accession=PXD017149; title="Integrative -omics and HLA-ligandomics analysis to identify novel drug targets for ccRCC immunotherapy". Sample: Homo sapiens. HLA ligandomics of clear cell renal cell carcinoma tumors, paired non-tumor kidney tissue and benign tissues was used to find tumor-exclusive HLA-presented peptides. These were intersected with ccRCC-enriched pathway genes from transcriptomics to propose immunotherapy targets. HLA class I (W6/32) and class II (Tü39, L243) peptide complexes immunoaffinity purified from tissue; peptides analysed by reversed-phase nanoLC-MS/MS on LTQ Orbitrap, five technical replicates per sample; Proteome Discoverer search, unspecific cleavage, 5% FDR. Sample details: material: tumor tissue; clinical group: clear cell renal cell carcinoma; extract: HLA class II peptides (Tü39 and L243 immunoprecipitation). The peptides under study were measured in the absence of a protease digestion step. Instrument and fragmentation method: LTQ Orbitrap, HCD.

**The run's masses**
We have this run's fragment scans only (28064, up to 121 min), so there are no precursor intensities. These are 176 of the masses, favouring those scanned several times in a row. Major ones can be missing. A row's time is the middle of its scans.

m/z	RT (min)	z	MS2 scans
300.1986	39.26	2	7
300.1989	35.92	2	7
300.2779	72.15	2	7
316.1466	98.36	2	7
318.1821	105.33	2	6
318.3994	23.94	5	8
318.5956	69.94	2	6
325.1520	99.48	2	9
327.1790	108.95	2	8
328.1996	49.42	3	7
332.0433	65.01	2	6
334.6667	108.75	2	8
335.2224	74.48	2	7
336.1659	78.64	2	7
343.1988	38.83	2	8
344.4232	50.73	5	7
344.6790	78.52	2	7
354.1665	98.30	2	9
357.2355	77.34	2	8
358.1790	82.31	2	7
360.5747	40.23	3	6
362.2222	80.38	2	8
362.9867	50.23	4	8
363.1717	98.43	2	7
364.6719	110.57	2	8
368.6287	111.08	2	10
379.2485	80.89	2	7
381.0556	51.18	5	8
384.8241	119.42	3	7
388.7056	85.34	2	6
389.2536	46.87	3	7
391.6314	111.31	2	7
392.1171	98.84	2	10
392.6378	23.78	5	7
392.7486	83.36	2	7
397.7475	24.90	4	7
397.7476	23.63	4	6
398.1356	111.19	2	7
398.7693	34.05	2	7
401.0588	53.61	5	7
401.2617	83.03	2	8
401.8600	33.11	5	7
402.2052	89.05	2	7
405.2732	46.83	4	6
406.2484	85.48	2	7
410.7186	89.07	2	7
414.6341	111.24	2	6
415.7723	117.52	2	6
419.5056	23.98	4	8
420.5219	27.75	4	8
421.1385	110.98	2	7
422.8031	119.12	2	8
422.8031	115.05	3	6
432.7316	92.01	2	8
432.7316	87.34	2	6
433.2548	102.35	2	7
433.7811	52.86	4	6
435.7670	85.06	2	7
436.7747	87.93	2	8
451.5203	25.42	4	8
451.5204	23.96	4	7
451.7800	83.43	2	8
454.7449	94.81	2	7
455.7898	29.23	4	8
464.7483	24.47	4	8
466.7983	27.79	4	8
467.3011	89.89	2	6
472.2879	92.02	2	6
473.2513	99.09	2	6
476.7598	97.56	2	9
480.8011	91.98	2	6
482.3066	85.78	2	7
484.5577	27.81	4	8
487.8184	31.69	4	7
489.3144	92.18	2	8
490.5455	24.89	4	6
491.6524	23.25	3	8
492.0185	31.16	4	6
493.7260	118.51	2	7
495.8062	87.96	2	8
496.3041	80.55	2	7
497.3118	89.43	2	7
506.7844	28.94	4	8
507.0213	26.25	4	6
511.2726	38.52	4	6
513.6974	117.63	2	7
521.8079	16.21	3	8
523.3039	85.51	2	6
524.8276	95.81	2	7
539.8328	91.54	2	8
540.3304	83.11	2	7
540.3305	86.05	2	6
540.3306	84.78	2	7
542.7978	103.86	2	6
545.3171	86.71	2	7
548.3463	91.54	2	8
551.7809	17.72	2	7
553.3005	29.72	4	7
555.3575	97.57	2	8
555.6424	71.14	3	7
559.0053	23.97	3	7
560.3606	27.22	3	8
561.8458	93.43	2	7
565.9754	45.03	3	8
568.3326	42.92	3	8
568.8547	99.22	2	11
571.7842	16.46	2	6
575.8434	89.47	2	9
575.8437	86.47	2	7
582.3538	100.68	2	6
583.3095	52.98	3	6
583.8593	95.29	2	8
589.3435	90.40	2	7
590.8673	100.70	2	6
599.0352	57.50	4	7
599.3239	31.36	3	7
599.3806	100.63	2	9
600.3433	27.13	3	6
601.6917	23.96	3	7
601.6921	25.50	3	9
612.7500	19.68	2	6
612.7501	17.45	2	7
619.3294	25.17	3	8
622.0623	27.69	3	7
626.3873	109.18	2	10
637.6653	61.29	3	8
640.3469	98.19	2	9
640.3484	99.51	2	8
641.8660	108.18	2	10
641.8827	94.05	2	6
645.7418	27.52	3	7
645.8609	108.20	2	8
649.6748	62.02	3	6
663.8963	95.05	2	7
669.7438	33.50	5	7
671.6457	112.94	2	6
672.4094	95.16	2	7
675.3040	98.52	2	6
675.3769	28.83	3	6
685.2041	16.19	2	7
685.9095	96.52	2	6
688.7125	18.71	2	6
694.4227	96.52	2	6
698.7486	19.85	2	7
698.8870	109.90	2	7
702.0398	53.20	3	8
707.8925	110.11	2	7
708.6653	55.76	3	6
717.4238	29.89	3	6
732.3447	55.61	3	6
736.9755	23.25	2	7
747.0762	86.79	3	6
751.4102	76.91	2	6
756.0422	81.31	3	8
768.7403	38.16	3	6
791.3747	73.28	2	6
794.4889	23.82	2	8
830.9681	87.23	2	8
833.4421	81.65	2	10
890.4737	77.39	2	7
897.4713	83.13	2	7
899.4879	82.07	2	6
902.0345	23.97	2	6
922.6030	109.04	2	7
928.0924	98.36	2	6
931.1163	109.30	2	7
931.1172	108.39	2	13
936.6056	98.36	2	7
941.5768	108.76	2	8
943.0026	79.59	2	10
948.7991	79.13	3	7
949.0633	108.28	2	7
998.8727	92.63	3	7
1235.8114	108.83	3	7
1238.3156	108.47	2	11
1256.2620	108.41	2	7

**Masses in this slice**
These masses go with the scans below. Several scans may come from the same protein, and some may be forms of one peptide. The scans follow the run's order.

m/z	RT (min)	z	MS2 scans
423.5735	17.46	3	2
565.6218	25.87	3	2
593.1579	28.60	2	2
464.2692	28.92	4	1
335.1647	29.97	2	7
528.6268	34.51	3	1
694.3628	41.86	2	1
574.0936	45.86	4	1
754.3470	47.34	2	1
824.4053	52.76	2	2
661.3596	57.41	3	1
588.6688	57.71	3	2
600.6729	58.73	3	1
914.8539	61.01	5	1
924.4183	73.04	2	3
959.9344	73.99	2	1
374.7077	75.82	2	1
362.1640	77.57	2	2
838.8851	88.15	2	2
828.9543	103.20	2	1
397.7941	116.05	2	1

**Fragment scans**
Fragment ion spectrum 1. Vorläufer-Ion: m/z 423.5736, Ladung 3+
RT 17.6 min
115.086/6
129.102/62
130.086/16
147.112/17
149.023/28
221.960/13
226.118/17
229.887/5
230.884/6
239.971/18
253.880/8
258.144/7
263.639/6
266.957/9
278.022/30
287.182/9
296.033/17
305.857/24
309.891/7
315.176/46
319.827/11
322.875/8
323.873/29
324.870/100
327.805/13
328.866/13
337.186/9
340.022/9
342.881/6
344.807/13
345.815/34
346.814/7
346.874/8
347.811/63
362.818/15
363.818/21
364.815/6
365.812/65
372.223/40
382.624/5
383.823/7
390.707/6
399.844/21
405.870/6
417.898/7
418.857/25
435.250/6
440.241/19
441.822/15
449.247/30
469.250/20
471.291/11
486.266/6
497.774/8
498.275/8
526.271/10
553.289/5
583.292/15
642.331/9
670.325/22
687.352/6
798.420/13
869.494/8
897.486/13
Fragment annotation:
- y1 +K, 147.11
- y3 +PQ, 372.22
- y4 +V, 471.29
- b3 +RSA, 315.18
- b5 +PG, 469.25
- b6 +G, 526.27
- b6^2+, 263.64
- b7 +G, 583.29
- b8 +S, 670.33
- b9 +K, 798.42
- b10 +V, 897.49
- b10^2+, 449.25
- b11^2+ +P, 497.77
- y1-H2O, 129.10
- y1-NH3, 130.09
- y2-NH3, 258.14
- b9-H2O^2+, 390.71
- b10-H2O^2+, 440.24
- b12-NH3^2+, 553.29
- a3, 287.18
- a6, 498.28
- a8, 642.33
- a10, 869.49
- precursor-NH3^3+, 417.90
- APG internal, 226.12
Ranking:
  RSAPGGGSKVPQK - 99%

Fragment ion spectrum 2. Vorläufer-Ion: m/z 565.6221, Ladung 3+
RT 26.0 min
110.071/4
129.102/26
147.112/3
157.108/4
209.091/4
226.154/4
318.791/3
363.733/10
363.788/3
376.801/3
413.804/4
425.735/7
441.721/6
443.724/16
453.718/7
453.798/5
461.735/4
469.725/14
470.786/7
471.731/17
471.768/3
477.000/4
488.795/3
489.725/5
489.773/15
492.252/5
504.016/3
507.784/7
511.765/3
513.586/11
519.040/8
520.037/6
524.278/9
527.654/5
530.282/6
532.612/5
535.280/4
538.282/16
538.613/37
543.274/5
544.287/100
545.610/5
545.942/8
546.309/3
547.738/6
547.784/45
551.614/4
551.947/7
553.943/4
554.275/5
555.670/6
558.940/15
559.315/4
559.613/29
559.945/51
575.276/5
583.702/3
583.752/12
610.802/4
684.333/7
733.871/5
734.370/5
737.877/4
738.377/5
Fragment annotation:
- y12^3+, 513.59
- b4, 546.31
- b9^2+, 575.28
- y1-H2O, 157.11
- precursor-CH4SO^3+, 544.29
- precursor-H2O^3+, 559.61
- precursor-NH3^3+, 559.95
Ranking:
  REIFNM[Oxidation]ARDQRSR - 60%

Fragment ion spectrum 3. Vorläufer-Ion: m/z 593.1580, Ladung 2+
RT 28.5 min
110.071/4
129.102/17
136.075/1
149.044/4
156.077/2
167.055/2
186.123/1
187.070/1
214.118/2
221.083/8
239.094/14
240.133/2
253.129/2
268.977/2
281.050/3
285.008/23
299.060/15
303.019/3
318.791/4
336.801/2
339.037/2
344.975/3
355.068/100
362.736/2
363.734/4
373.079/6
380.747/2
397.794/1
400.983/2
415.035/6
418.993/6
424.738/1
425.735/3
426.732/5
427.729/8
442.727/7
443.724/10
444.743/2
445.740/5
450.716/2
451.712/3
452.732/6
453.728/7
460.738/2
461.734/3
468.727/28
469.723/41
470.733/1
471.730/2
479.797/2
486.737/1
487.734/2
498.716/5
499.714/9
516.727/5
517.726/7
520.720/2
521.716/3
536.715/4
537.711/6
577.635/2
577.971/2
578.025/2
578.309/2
Fragment annotation: -
Ranking: unidentified

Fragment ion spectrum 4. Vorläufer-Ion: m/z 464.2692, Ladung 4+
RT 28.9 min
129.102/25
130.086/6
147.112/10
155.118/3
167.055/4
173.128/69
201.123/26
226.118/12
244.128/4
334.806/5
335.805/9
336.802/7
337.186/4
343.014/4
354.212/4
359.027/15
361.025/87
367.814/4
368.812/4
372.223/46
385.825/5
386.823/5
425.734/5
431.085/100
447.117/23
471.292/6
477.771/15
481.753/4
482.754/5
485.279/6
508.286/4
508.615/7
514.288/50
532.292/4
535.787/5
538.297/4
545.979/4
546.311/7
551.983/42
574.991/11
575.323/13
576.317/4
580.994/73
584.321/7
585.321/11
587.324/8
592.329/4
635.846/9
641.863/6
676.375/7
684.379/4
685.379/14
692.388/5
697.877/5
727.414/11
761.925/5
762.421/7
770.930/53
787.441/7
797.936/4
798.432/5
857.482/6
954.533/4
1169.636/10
Relative to scan 1, the neutral mass is about 585.35 Da heavier. Recurring here: that scan's y1, y3 and y4.
Fragment annotation:
- y1 +K, 147.11
- y3 +PQ, 372.22
- y4 +V, 471.29
- y9, 857.48
- y10 +P, 954.53
- y10^2+, 477.77
- y15^2+, 727.41
- y15^3+, 485.28
- y16^2+ +S, 770.93
- y16^3+, 514.29
- y17^3+ +I, 551.98
- y18^3+ +S, 580.99
- b2 +LS, 201.12
- b15^2+, 692.39
- y1-H2O, 129.10
- y1-NH3, 130.09
- y3-H2O, 354.21
- y16-H2O^2+, 761.93
- y16-NH3^2+, 762.42
- a2, 173.13
- PQ internal, 226.12
Ranking:
  LSISGKRSAPGGGSKVPQK - 99%

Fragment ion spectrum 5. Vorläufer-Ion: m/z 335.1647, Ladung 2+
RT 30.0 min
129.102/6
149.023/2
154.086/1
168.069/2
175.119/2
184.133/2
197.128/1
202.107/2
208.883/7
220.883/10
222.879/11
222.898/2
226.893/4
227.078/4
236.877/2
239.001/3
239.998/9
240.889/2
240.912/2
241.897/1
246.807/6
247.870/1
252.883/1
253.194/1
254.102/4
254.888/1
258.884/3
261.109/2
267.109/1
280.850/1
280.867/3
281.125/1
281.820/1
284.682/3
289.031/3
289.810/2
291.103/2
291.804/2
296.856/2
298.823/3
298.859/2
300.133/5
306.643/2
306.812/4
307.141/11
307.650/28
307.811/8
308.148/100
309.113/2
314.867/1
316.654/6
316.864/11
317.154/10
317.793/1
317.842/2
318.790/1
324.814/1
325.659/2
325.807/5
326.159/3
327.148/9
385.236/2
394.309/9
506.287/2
Fragment annotation: -
Ranking: unknown

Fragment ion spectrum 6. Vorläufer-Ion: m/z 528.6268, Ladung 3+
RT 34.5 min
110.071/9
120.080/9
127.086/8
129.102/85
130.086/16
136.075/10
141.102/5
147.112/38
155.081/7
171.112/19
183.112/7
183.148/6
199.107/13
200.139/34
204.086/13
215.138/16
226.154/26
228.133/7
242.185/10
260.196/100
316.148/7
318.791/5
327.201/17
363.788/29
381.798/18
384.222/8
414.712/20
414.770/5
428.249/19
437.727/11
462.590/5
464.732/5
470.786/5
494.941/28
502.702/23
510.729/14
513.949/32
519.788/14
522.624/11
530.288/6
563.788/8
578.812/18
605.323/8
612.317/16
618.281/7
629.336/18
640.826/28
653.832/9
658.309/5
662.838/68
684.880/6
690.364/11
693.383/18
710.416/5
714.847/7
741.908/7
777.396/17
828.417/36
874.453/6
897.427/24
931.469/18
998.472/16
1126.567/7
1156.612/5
Fragment annotation:
- y1 +K, 147.11
- y2 +I, 260.20
- y6, 690.36
- y7 +S, 777.40
- y8 +P, 874.45
- y8^2+, 437.73
- y9 +G, 931.47
- y10^2+ +K, 530.29
- y11 +P, 1156.61
- y11^2+, 578.81
- y12^2+ +T, 629.34
- y13^2+ +K, 693.38
- y13^3+, 462.59
- y14^2+ +P, 741.91
- y14^3+, 494.94
- b2 +TP, 199.11
- b3 +K, 327.20
- b4 +T, 428.25
- b7 +PKG, 710.42
- b12^2+, 605.32
- b13^2+ +D, 662.84
- y1-H2O, 129.10
- y1-NH3, 130.09
- y2-H2O, 242.19
- b13-H2O^2+, 653.83
- a2, 171.11
- precursor-H2O^3+, 522.62
- GP-CO internal, 127.09
- GP internal, 155.08
- PK internal, 226.15
- SVE internal, 316.15
- TPKG internal, 384.22
Ranking:
  TPKTPKGPSSVEDIK - 99%

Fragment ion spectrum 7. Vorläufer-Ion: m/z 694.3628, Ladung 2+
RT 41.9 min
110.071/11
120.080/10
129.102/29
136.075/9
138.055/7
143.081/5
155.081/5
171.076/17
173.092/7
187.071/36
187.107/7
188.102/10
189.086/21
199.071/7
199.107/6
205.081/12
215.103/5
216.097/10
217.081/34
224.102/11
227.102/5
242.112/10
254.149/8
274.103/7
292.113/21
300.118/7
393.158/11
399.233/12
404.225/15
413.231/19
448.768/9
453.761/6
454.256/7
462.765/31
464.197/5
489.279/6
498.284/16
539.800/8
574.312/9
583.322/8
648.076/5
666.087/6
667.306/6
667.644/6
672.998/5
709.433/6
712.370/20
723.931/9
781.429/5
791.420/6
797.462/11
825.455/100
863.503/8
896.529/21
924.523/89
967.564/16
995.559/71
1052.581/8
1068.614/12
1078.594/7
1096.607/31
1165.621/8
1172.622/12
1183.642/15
Fragment annotation:
- y2 +EG, 205.08
- y3 +S, 292.11
- y4 +T, 393.16
- y5 +A, 464.20
- y12, 1172.62
- b2 +NT, 216.10
- b7, 712.37
- b8 +I, 825.46
- b8^2+, 413.23
- b9 +V, 924.52
- b9^2+, 462.77
- b10 +A, 995.56
- b10^2+, 498.28
- b11 +T, 1096.61
- b12 +S, 1183.64
- y2-H2O, 187.07
- y3-H2O, 274.10
- b2-NH3, 199.07
- b8-H2O^2+, 404.23
- b9-H2O^2+, 453.76
- b9-NH3^2+, 454.26
- b10-H2O^2+, 489.28
- b11-H2O, 1078.59
- b11-H2O^2+, 539.80
- b12-H2O, 1165.62
- b12-H2O^2+, 583.32
- a2, 188.10
- a8, 797.46
- a9, 896.53
- a10, 967.56
- a11, 1068.61
- AA internal, 143.08
- AT-H2O internal, 155.08
- TS-H2O internal, 171.08
- AT internal, 173.09
- TS internal, 189.09
- TP internal, 199.11
- SE internal, 217.08
Ranking:
  NTPRAATIVATSEG - 99%

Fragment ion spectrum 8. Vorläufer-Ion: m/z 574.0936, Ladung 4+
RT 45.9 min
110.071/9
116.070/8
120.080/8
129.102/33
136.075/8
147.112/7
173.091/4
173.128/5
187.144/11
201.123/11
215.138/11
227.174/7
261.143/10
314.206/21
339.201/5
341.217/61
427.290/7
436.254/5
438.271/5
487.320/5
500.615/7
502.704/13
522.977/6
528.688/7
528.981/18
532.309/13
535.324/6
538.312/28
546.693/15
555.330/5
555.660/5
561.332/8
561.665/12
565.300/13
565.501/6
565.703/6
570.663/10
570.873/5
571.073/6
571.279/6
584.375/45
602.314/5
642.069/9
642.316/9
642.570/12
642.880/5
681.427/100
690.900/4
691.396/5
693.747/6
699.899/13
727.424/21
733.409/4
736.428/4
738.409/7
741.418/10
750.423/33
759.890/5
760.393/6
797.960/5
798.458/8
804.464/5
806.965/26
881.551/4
Fragment annotation:
- y1 +K, 147.11
- y5, 487.32
- y6 +P, 584.38
- y7 +P, 681.43
- y7^2+, 341.22
- y9 +SL, 881.55
- y19^3+, 693.75
- y20^3+ +T, 727.42
- b2 +IT, 215.14
- b11^2+, 642.88
- b13^2+ +QS, 750.42
- b13^3+, 500.62
- b14^2+ +L, 806.97
- b14^3+, 538.31
- b15^3+ +P, 570.66
- y1-H2O, 129.10
- b13-H2O^2+, 741.42
- b14-H2O^2+, 797.96
- b14-NH3^2+, 798.46
- a2, 187.14
- SL-CO internal, 173.13
- SL internal, 201.12
- PGLA internal, 339.20
- PPGLA internal, 436.25
- PGLAV internal, 438.27
- PPGLAV internal, 535.32
Ranking:
  ITDKEKAEKLKQSLPPGLAVK - 90%

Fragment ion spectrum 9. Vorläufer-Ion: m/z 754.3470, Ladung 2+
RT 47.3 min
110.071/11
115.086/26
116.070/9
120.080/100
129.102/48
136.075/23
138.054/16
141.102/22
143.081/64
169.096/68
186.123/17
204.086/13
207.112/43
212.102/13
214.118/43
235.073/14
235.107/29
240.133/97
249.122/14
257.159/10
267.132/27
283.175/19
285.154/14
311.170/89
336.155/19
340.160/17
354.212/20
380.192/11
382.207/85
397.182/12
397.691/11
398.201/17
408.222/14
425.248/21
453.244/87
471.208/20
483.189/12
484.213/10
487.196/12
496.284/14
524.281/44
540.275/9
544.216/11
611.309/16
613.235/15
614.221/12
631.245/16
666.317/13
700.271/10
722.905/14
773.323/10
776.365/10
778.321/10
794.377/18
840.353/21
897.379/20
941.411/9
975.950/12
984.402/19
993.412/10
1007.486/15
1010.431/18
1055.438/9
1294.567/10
Fragment annotation:
- y2 +FT, 267.13
- y7, 840.35
- y8 +G, 897.38
- y9 +S, 984.40
- y10 +A, 1055.44
- y13 +PAA, 1294.57
- b2 +AA, 143.08
- b3 +A, 214.12
- b4 +P, 311.17
- b5 +A, 382.21
- b6 +A, 453.24
- b7 +A, 524.28
- b8 +S, 611.31
- b12, 1007.49
- y2-H2O, 249.12
- y3-H2O, 336.16
- y4-H2O, 483.19
- a2, 115.09
- a3, 186.12
- a4, 283.18
- a5, 354.21
- a6, 425.25
- a7, 496.28
- AP-CO internal, 141.10
- AP internal, 169.10
- SF-CO internal, 207.11
- PN internal, 212.10
- M[Oxidation]S internal, 235.07
- SF internal, 235.11
- AAP internal, 240.13
- PNQ internal, 340.16
- GPNQ internal, 397.18
- PAAAS internal, 398.20
- PNQM[Oxidation] internal, 487.20
- imm F, 120.08
Ranking:
  AAAPAAASGPNQM[Oxidation]SFT - 99%

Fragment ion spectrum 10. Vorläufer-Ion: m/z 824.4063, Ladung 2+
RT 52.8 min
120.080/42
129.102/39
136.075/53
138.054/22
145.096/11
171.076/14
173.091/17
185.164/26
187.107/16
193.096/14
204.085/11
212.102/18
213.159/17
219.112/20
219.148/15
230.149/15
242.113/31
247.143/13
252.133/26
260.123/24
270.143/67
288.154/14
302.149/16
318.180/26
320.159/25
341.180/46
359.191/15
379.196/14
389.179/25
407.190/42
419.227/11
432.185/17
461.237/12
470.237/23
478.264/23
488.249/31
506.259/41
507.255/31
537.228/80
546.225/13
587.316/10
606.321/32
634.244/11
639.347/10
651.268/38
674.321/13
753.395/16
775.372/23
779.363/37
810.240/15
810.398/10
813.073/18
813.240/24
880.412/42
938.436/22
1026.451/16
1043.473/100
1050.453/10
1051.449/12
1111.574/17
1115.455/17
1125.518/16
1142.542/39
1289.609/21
Fragment annotation:
- y5, 537.23
- y6 +N, 651.27
- y7 +K, 779.36
- y8 +T, 880.41
- y9 +Y, 1043.47
- y10 +V, 1142.54
- y11 +F, 1289.61
- b2 +VS, 187.11
- b3 +T, 288.15
- b4 +A, 359.19
- b5 +F, 506.26
- b10, 1111.57
- y6-NH3, 634.24
- y9-NH3, 1026.45
- y10-NH3, 1125.52
- b3-H2O, 270.14
- b4-H2O, 341.18
- b5-H2O, 488.25
- b6-H2O, 587.32
- a5, 478.26
- TA-CO internal, 145.10
- TA internal, 173.09
- NP internal, 212.10
- AF internal, 219.11
- FV-CO internal, 219.15
- TK internal, 230.15
- STA-H2O internal, 242.11
- FV internal, 247.14
- STA internal, 260.12
- TAF-H2O internal, 302.15
- AFV internal, 318.18
- TAF internal, 320.16
- STAF internal, 407.19
- TAFV internal, 419.23
- PNGY internal, 432.19
- YTKN internal, 507.26
- imm F, 120.08
- imm Y, 136.08
Ranking:
  VSTAFVYTKNPNGYS - 99%

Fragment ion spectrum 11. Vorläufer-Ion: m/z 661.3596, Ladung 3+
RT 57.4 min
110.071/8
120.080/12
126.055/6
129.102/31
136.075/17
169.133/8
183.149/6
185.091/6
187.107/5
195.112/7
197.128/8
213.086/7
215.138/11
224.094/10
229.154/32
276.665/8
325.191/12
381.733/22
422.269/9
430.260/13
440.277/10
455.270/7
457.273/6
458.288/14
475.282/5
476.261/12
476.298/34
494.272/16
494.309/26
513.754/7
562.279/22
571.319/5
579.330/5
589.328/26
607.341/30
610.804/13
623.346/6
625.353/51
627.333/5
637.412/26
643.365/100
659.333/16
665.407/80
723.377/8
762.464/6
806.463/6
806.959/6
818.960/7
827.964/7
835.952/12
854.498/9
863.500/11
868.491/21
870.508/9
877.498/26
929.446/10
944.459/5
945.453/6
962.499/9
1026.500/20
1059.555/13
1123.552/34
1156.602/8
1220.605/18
Fragment annotation:
- y9, 929.45
- y10 +P, 1026.50
- y10^2+, 513.75
- y11 +P, 1123.55
- y11^2+, 562.28
- y12 +P, 1220.61
- y12^2+, 610.80
- y13^2+ +P, 659.33
- b4, 455.27
- b5^2+ +P, 276.67
- b6 +L, 665.41
- b7 +P, 762.46
- b7^2+, 381.73
- b8^2+ +P, 430.26
- y10-CH4SO, 962.50
- y11-CH4SO, 1059.56
- y12-CH4SO, 1156.60
- y13-CH4SO^2+, 627.33
- a6, 637.41
Ranking:
  ARNLPLPPPPPPRGGDLM[Oxidation]A - 90%

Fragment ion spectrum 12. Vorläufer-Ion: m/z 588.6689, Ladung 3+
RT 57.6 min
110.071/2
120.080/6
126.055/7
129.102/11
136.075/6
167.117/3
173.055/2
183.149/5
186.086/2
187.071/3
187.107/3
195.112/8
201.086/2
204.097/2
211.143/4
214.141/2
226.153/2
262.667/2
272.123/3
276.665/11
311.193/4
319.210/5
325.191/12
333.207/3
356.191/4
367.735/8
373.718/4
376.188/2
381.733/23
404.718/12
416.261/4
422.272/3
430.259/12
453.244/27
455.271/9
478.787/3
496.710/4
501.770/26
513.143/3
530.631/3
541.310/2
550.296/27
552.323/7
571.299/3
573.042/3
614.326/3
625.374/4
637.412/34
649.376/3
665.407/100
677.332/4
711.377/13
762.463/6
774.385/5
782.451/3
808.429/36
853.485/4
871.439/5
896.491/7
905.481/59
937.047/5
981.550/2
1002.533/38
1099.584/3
Compared with scan 11, this peptide measures about 218.07 Da lighter. The peaks in common include that scan's b4, b5^2+, b6, b7, b7^2+ and b8^2+. Shifted by that mass, divided by the ion's charge: scan 11's y9 to 711.38 (y7 here), y10 to 808.43 (y8 here), y10^2+ to 404.72 (y8^2+ here), y11 to 905.48 (y9 here), y11^2+ to 453.24 (y9^2+ here).
Fragment annotation:
- y6, 614.33
- y7 +P, 711.38
- y7^2+, 356.19
- y8 +P, 808.43
- y8^2+, 404.72
- y9 +P, 905.48
- y9^2+, 453.24
- y10 +P, 1002.53
- y10^2+, 501.77
- y11 +P, 1099.58
- y11^2+, 550.30
- b4, 455.27
- b5 +P, 552.32
- b5^2+, 276.67
- b6 +L, 665.41
- b6^2+, 333.21
- b7 +P, 762.46
- b7^2+, 381.73
- b8^2+ +P, 430.26
- b9^2+ +P, 478.79
- a6, 637.41
- PP-CO internal, 167.12
- GD internal, 173.06
- LP-CO internal, 183.15
- PP internal, 195.11
- LP internal, 211.14
Ranking:
  ARNLPLPPPPPPRGGDL - 99%

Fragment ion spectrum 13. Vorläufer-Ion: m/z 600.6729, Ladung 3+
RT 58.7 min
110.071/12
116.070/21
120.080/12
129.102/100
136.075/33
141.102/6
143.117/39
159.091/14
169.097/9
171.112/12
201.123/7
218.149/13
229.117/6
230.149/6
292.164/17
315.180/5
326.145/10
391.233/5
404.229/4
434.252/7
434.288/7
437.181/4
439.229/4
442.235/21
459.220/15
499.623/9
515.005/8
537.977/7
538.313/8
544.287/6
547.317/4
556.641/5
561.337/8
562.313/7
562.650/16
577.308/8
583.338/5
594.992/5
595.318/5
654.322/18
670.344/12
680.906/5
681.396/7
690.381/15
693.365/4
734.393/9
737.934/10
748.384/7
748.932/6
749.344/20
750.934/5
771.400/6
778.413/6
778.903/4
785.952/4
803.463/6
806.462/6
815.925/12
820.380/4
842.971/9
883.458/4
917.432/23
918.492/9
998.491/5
Fragment annotation:
- y1 +P, 116.07
- y11^2+, 681.40
- y12^2+ +I, 737.93
- y13^2+ +H, 806.46
- y13^3+, 537.98
- b3 +STH, 326.15
- b4 +I, 439.23
- b13^2+, 785.95
- b14^2+ +N, 842.97
- precursor-NH3^3+, 594.99
- imm H, 110.07
- imm W, 159.09
- y13^3+ 13C, 538.31
Ranking:
  STHILQWLKRVHANP - 90%

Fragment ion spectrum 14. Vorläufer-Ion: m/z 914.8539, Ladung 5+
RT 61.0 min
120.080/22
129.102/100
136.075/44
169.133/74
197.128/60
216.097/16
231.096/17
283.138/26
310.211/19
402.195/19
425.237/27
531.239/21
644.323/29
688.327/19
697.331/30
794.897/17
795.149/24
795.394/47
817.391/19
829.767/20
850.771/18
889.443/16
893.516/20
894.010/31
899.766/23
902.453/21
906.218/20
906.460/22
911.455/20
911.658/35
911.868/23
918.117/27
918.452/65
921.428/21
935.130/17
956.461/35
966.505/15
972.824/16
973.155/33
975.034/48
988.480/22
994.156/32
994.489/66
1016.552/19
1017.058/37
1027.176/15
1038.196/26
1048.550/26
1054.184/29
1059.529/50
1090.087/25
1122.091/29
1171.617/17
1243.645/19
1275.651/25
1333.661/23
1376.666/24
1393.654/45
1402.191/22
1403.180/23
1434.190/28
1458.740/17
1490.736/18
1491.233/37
Fragment annotation: -
Ranking: unassigned

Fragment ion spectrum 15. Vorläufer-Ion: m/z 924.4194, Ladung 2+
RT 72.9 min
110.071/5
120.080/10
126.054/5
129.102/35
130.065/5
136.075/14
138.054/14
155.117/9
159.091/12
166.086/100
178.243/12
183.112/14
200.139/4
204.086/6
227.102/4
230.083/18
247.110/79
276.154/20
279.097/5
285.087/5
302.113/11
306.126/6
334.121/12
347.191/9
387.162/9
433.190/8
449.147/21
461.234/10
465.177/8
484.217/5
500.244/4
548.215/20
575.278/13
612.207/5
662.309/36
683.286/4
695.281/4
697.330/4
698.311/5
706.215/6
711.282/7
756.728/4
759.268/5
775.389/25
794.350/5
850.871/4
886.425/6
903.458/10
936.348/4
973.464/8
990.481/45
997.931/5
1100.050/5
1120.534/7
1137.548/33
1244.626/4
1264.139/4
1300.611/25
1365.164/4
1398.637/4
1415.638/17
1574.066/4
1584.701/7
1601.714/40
Fragment annotation:
- y2 +KE, 276.15
- y3 +A, 347.19
- y4 +N, 461.23
- y5 +N, 575.28
- y6 +S, 662.31
- y7 +L, 775.39
- y8 +Q, 903.46
- y9 +S, 990.48
- y10 +F, 1137.55
- y11 +Y, 1300.61
- y12 +D, 1415.64
- y13 +W, 1601.71
- b2 +VM[Oxidation], 247.11
- b3 +W, 433.19
- b4 +D, 548.22
- b5 +Y, 711.28
- y8-NH3, 886.43
- y13-NH3, 1584.70
- b2-CH4SO, 183.11
- b4-CH4SO, 484.22
- b6-CH4SO, 794.35
- a5, 683.29
- AK internal, 200.14
- DY internal, 279.10
- WD internal, 302.11
- M[Oxidation]W-CO internal, 306.13
- M[Oxidation]W internal, 334.12
- SNNA internal, 387.16
- M[Oxidation]WD internal, 449.15
- WDY internal, 465.18
- M[Oxidation]WDY internal, 612.21
- imm F, 120.08
- imm Y, 136.08
- imm W, 159.09
Ranking:
  VM[Oxidation]WDYFSQLSNNAKE - 99%

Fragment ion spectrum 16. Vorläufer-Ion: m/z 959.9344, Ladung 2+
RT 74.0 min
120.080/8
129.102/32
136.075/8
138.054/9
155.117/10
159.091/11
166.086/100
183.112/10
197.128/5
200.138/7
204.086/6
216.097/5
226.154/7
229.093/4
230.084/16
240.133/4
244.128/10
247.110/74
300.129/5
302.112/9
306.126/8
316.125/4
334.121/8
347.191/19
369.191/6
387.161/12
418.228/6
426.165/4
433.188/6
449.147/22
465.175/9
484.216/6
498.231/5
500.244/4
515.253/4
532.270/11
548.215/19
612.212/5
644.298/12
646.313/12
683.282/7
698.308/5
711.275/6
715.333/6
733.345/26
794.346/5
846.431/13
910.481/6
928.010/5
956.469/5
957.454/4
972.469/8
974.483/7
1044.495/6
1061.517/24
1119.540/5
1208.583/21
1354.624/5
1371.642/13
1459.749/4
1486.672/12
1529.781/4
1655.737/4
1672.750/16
Relative to scan 15, the neutral mass is about 71.03 Da heavier. Recurring here: that scan's b2, b3, b4 and b5. Shifted by that mass: scan 15's y2 to 347.19 (y3 here), y3 to 418.23 (y4 here), y4 to 532.27 (y5 here), y5 to 646.31 (y6 here), y6 to 733.35 (y7 here).
Fragment annotation:
- y3 +KEA, 347.19
- y4 +A, 418.23
- y5 +N, 532.27
- y6 +N, 646.31
- y7 +S, 733.35
- y8 +L, 846.43
- y9 +Q, 974.48
- y10 +S, 1061.52
- y11 +F, 1208.58
- y12 +Y, 1371.64
- y13 +D, 1486.67
- y14 +W, 1672.75
- b2 +VM[Oxidation], 247.11
- b3 +W, 433.19
- b4 +D, 548.22
- b5 +Y, 711.28
- y7-H2O, 715.33
- y9-H2O, 956.47
- y9-NH3, 957.45
- y10-NH3, 1044.50
- y12-NH3, 1354.62
- y14-NH3, 1655.74
- b2-CH4SO, 183.11
- b3-CH4SO, 369.19
- b4-CH4SO, 484.22
- b6-CH4SO, 794.35
- a5, 683.28
- AK internal, 200.14
- SQ internal, 216.10
- NN internal, 229.09
- NNA internal, 300.13
- WD internal, 302.11
- M[Oxidation]W-CO internal, 306.13
- SNN internal, 316.13
- M[Oxidation]W internal, 334.12
- SNNA internal, 387.16
- DYF internal, 426.17
- M[Oxidation]WD internal, 449.15
- WDY internal, 465.18
- M[Oxidation]WDY internal, 612.21
- imm F, 120.08
- imm Y, 136.08
- imm W, 159.09
Ranking:
  VM[Oxidation]WDYFSQLSNNAKEA - 99%

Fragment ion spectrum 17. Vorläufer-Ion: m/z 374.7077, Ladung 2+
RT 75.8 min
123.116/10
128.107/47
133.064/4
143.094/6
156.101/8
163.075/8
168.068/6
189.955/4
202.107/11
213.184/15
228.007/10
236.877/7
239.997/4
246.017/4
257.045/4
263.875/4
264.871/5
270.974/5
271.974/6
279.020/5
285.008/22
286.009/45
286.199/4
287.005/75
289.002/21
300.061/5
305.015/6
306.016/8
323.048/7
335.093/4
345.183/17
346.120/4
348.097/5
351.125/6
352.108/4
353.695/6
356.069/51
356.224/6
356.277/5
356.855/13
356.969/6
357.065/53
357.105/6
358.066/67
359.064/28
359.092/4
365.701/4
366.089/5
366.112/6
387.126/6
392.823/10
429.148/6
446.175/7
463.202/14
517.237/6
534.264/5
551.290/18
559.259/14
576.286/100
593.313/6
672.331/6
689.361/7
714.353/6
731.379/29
Fragment annotation: -
Ranking: not identified

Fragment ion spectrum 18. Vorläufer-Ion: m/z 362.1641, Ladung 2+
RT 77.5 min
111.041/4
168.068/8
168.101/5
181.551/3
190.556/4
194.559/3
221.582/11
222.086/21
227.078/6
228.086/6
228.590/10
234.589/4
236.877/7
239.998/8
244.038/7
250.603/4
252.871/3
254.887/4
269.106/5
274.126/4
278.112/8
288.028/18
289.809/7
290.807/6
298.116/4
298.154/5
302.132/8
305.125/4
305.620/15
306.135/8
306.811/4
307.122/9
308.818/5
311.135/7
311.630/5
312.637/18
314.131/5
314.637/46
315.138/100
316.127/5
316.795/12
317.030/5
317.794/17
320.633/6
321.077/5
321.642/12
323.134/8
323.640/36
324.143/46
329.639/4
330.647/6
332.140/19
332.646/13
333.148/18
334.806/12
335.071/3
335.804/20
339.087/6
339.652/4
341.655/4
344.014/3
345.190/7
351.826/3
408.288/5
Fragment annotation: -
Ranking: no peptide assigned

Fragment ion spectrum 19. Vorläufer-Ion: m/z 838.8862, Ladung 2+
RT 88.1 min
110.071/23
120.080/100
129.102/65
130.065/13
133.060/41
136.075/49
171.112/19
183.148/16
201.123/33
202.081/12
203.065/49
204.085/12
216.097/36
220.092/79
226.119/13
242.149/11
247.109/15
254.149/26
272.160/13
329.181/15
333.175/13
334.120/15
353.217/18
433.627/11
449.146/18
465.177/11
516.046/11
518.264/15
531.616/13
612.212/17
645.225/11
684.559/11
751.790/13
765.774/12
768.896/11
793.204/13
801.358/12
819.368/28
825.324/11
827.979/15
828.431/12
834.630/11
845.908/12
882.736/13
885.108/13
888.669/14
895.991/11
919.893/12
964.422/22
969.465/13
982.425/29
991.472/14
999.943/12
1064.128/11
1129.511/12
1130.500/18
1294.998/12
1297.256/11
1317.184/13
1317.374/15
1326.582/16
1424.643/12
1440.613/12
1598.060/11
Fragment annotation:
- y1 +N, 133.06
- y2 +S, 220.09
- y3 +L, 333.18
- b2 +VA, 171.11
- b3 +T, 272.16
- b5 +VM[Oxidation], 518.26
- b7 +WD, 819.37
- b8 +Y, 982.43
- b9 +F, 1129.51
- y2-H2O, 202.08
- y2-NH3, 203.07
- b3-H2O, 254.15
- b4-H2O, 353.22
- b7-H2O, 801.36
- b8-H2O, 964.42
- b11-H2O, 1326.58
- TV internal, 201.12
- SQ internal, 216.10
- QL internal, 242.15
- VM[Oxidation] internal, 247.11
- SQL internal, 329.18
- M[Oxidation]W internal, 334.12
- M[Oxidation]WD internal, 449.15
- WDY internal, 465.18
- M[Oxidation]WDY internal, 612.21
- imm F, 120.08
- imm Y, 136.08
Ranking:
  VATVM[Oxidation]WDYFSQLSN - 99%

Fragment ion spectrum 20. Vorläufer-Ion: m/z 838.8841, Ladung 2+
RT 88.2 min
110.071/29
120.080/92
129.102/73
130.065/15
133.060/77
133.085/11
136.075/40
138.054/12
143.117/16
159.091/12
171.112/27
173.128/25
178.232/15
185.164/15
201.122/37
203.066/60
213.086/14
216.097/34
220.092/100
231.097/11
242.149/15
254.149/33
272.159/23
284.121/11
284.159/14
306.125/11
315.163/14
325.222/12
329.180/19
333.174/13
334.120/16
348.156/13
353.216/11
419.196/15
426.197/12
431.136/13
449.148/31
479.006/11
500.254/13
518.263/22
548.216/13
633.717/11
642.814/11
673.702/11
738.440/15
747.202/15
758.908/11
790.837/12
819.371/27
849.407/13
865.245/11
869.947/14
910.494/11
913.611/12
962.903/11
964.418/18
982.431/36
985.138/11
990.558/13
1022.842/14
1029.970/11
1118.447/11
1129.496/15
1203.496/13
Same precursor as scan 19 and at about the same time. The peaks in common include scan 19's b3, b5, b7, b8, b9, y1, y2 and y3.
Fragment annotation:
- y1 +N, 133.06
- y2 +S, 220.09
- y3 +L, 333.17
- b2 +VA, 171.11
- b3 +T, 272.16
- b5 +VM[Oxidation], 518.26
- b7 +WD, 819.37
- b8 +Y, 982.43
- b9 +F, 1129.50
- y2-NH3, 203.07
- y3-H2O, 315.16
- b3-H2O, 254.15
- b4-H2O, 353.22
- b5-H2O, 500.25
- b8-H2O, 964.42
- a2, 143.12
- TV-CO internal, 173.13
- TV internal, 201.12
- SQ internal, 216.10
- QL internal, 242.15
- M[Oxidation]W-CO internal, 306.13
- SQL internal, 329.18
- M[Oxidation]W internal, 334.12
- TVM[Oxidation] internal, 348.16
- ATVM[Oxidation] internal, 419.20
- M[Oxidation]WD internal, 449.15
- VM[Oxidation]WD internal, 548.22
- imm F, 120.08
- imm Y, 136.08
- imm W, 159.09
Ranking:
  VATVM[Oxidation]WDYFSQLSN - 99%

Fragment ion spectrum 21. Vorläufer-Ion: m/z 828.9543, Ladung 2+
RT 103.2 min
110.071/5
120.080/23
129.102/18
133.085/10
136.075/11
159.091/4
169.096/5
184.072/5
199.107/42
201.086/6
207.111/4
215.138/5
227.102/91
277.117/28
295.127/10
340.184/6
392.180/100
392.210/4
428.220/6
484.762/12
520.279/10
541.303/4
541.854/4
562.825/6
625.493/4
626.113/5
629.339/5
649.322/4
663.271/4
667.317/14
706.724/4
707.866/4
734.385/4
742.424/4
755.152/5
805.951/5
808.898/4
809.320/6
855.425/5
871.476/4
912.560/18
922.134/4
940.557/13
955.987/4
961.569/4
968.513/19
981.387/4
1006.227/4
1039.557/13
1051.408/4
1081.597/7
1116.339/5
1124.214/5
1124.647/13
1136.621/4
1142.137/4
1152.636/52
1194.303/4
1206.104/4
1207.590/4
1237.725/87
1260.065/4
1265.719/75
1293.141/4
Fragment annotation:
- y2 +EF, 295.13
- y3 +P, 392.18
- b5, 629.34
- b6 +L, 742.42
- b8 +PE, 968.51
- b8^2+, 484.76
- b9 +I, 1081.60
- b9^2+, 541.30
- b10 +A, 1152.64
- b11 +I, 1265.72
- y2-H2O, 277.12
- a10, 1124.65
- a11, 1237.73
- LPE internal, 340.18
- imm F, 120.08
Ranking:
  LPDFRLPEIAIPEF - 99%

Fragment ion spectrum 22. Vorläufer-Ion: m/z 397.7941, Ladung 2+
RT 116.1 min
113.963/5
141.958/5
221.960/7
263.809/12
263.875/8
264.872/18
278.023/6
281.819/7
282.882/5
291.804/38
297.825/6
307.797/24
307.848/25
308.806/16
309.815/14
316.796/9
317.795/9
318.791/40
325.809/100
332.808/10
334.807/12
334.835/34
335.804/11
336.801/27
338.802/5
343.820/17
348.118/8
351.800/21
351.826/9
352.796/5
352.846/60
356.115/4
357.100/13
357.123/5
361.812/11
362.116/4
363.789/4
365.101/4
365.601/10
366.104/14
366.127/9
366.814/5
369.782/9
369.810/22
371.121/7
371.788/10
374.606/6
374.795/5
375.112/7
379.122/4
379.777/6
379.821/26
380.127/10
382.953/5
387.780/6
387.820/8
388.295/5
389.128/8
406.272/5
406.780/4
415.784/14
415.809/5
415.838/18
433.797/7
Fragment annotation: -
Ranking: none found

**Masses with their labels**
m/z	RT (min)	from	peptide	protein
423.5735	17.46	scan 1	RSAPGGGSKVPQK	NPM1
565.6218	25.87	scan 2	REIFNM[Oxidation]ARDQRSR (uncertain)	APOB, if the peptide is right
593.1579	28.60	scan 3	unknown	-
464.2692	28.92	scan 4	LSISGKRSAPGGGSKVPQK	NPM1
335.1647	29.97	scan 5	unknown	-
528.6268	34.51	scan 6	TPKTPKGPSSVEDIK	NPM1
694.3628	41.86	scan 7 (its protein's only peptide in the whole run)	NTPRAATIVATSEG	PRKAR2A (rests on one peptide)
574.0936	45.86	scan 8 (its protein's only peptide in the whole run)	ITDKEKAEKLKQSLPPGLAVK	RPL38 (rests on one peptide)
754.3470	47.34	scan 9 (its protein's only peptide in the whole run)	AAAPAAASGPNQM[Oxidation]SFT	ATP5F1D (rests on one peptide)
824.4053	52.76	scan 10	VSTAFVYTKNPNGYS	APOB
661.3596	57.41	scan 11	ARNLPLPPPPPPRGGDLM[Oxidation]A	HNRNPK
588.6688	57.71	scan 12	ARNLPLPPPPPPRGGDL	HNRNPK
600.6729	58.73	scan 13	STHILQWLKRVHANP	APOB
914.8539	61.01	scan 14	unknown	-
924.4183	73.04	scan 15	VM[Oxidation]WDYFSQLSNNAKE	APOA4
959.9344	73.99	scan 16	VM[Oxidation]WDYFSQLSNNAKEA	APOA4
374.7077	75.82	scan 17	unknown	-
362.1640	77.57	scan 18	unknown	-
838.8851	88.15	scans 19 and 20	VATVM[Oxidation]WDYFSQLSN	APOA4
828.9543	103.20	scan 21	LPDFRLPEIAIPEF	APOB
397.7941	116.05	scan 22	unknown	-

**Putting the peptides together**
- Scans 1, 4 and 6: 3 peptides of Nucleophosmin (NPM1, P06748). These scans cover residues 136-154 and 234-248 of its 294 residues.
- Scans 10, 13 and 21: 3 peptides of Apolipoprotein B-100 (APOB, P04114). These scans cover residues 391-405, 2708-2721 and 3704-3718 of its 4563 residues. Scan 2 may belong here too.
- Scans 11 and 12: 2 peptides of Heterogeneous nuclear ribonucleoprotein K (HNRNPK, P61978). These scans cover residues 304-322 of its 463 residues.
- Scans 15, 16, 19 and 20: 3 peptides of Apolipoprotein A-IV (APOA4, P06727). These scans cover residues 27-45 of its 396 residues.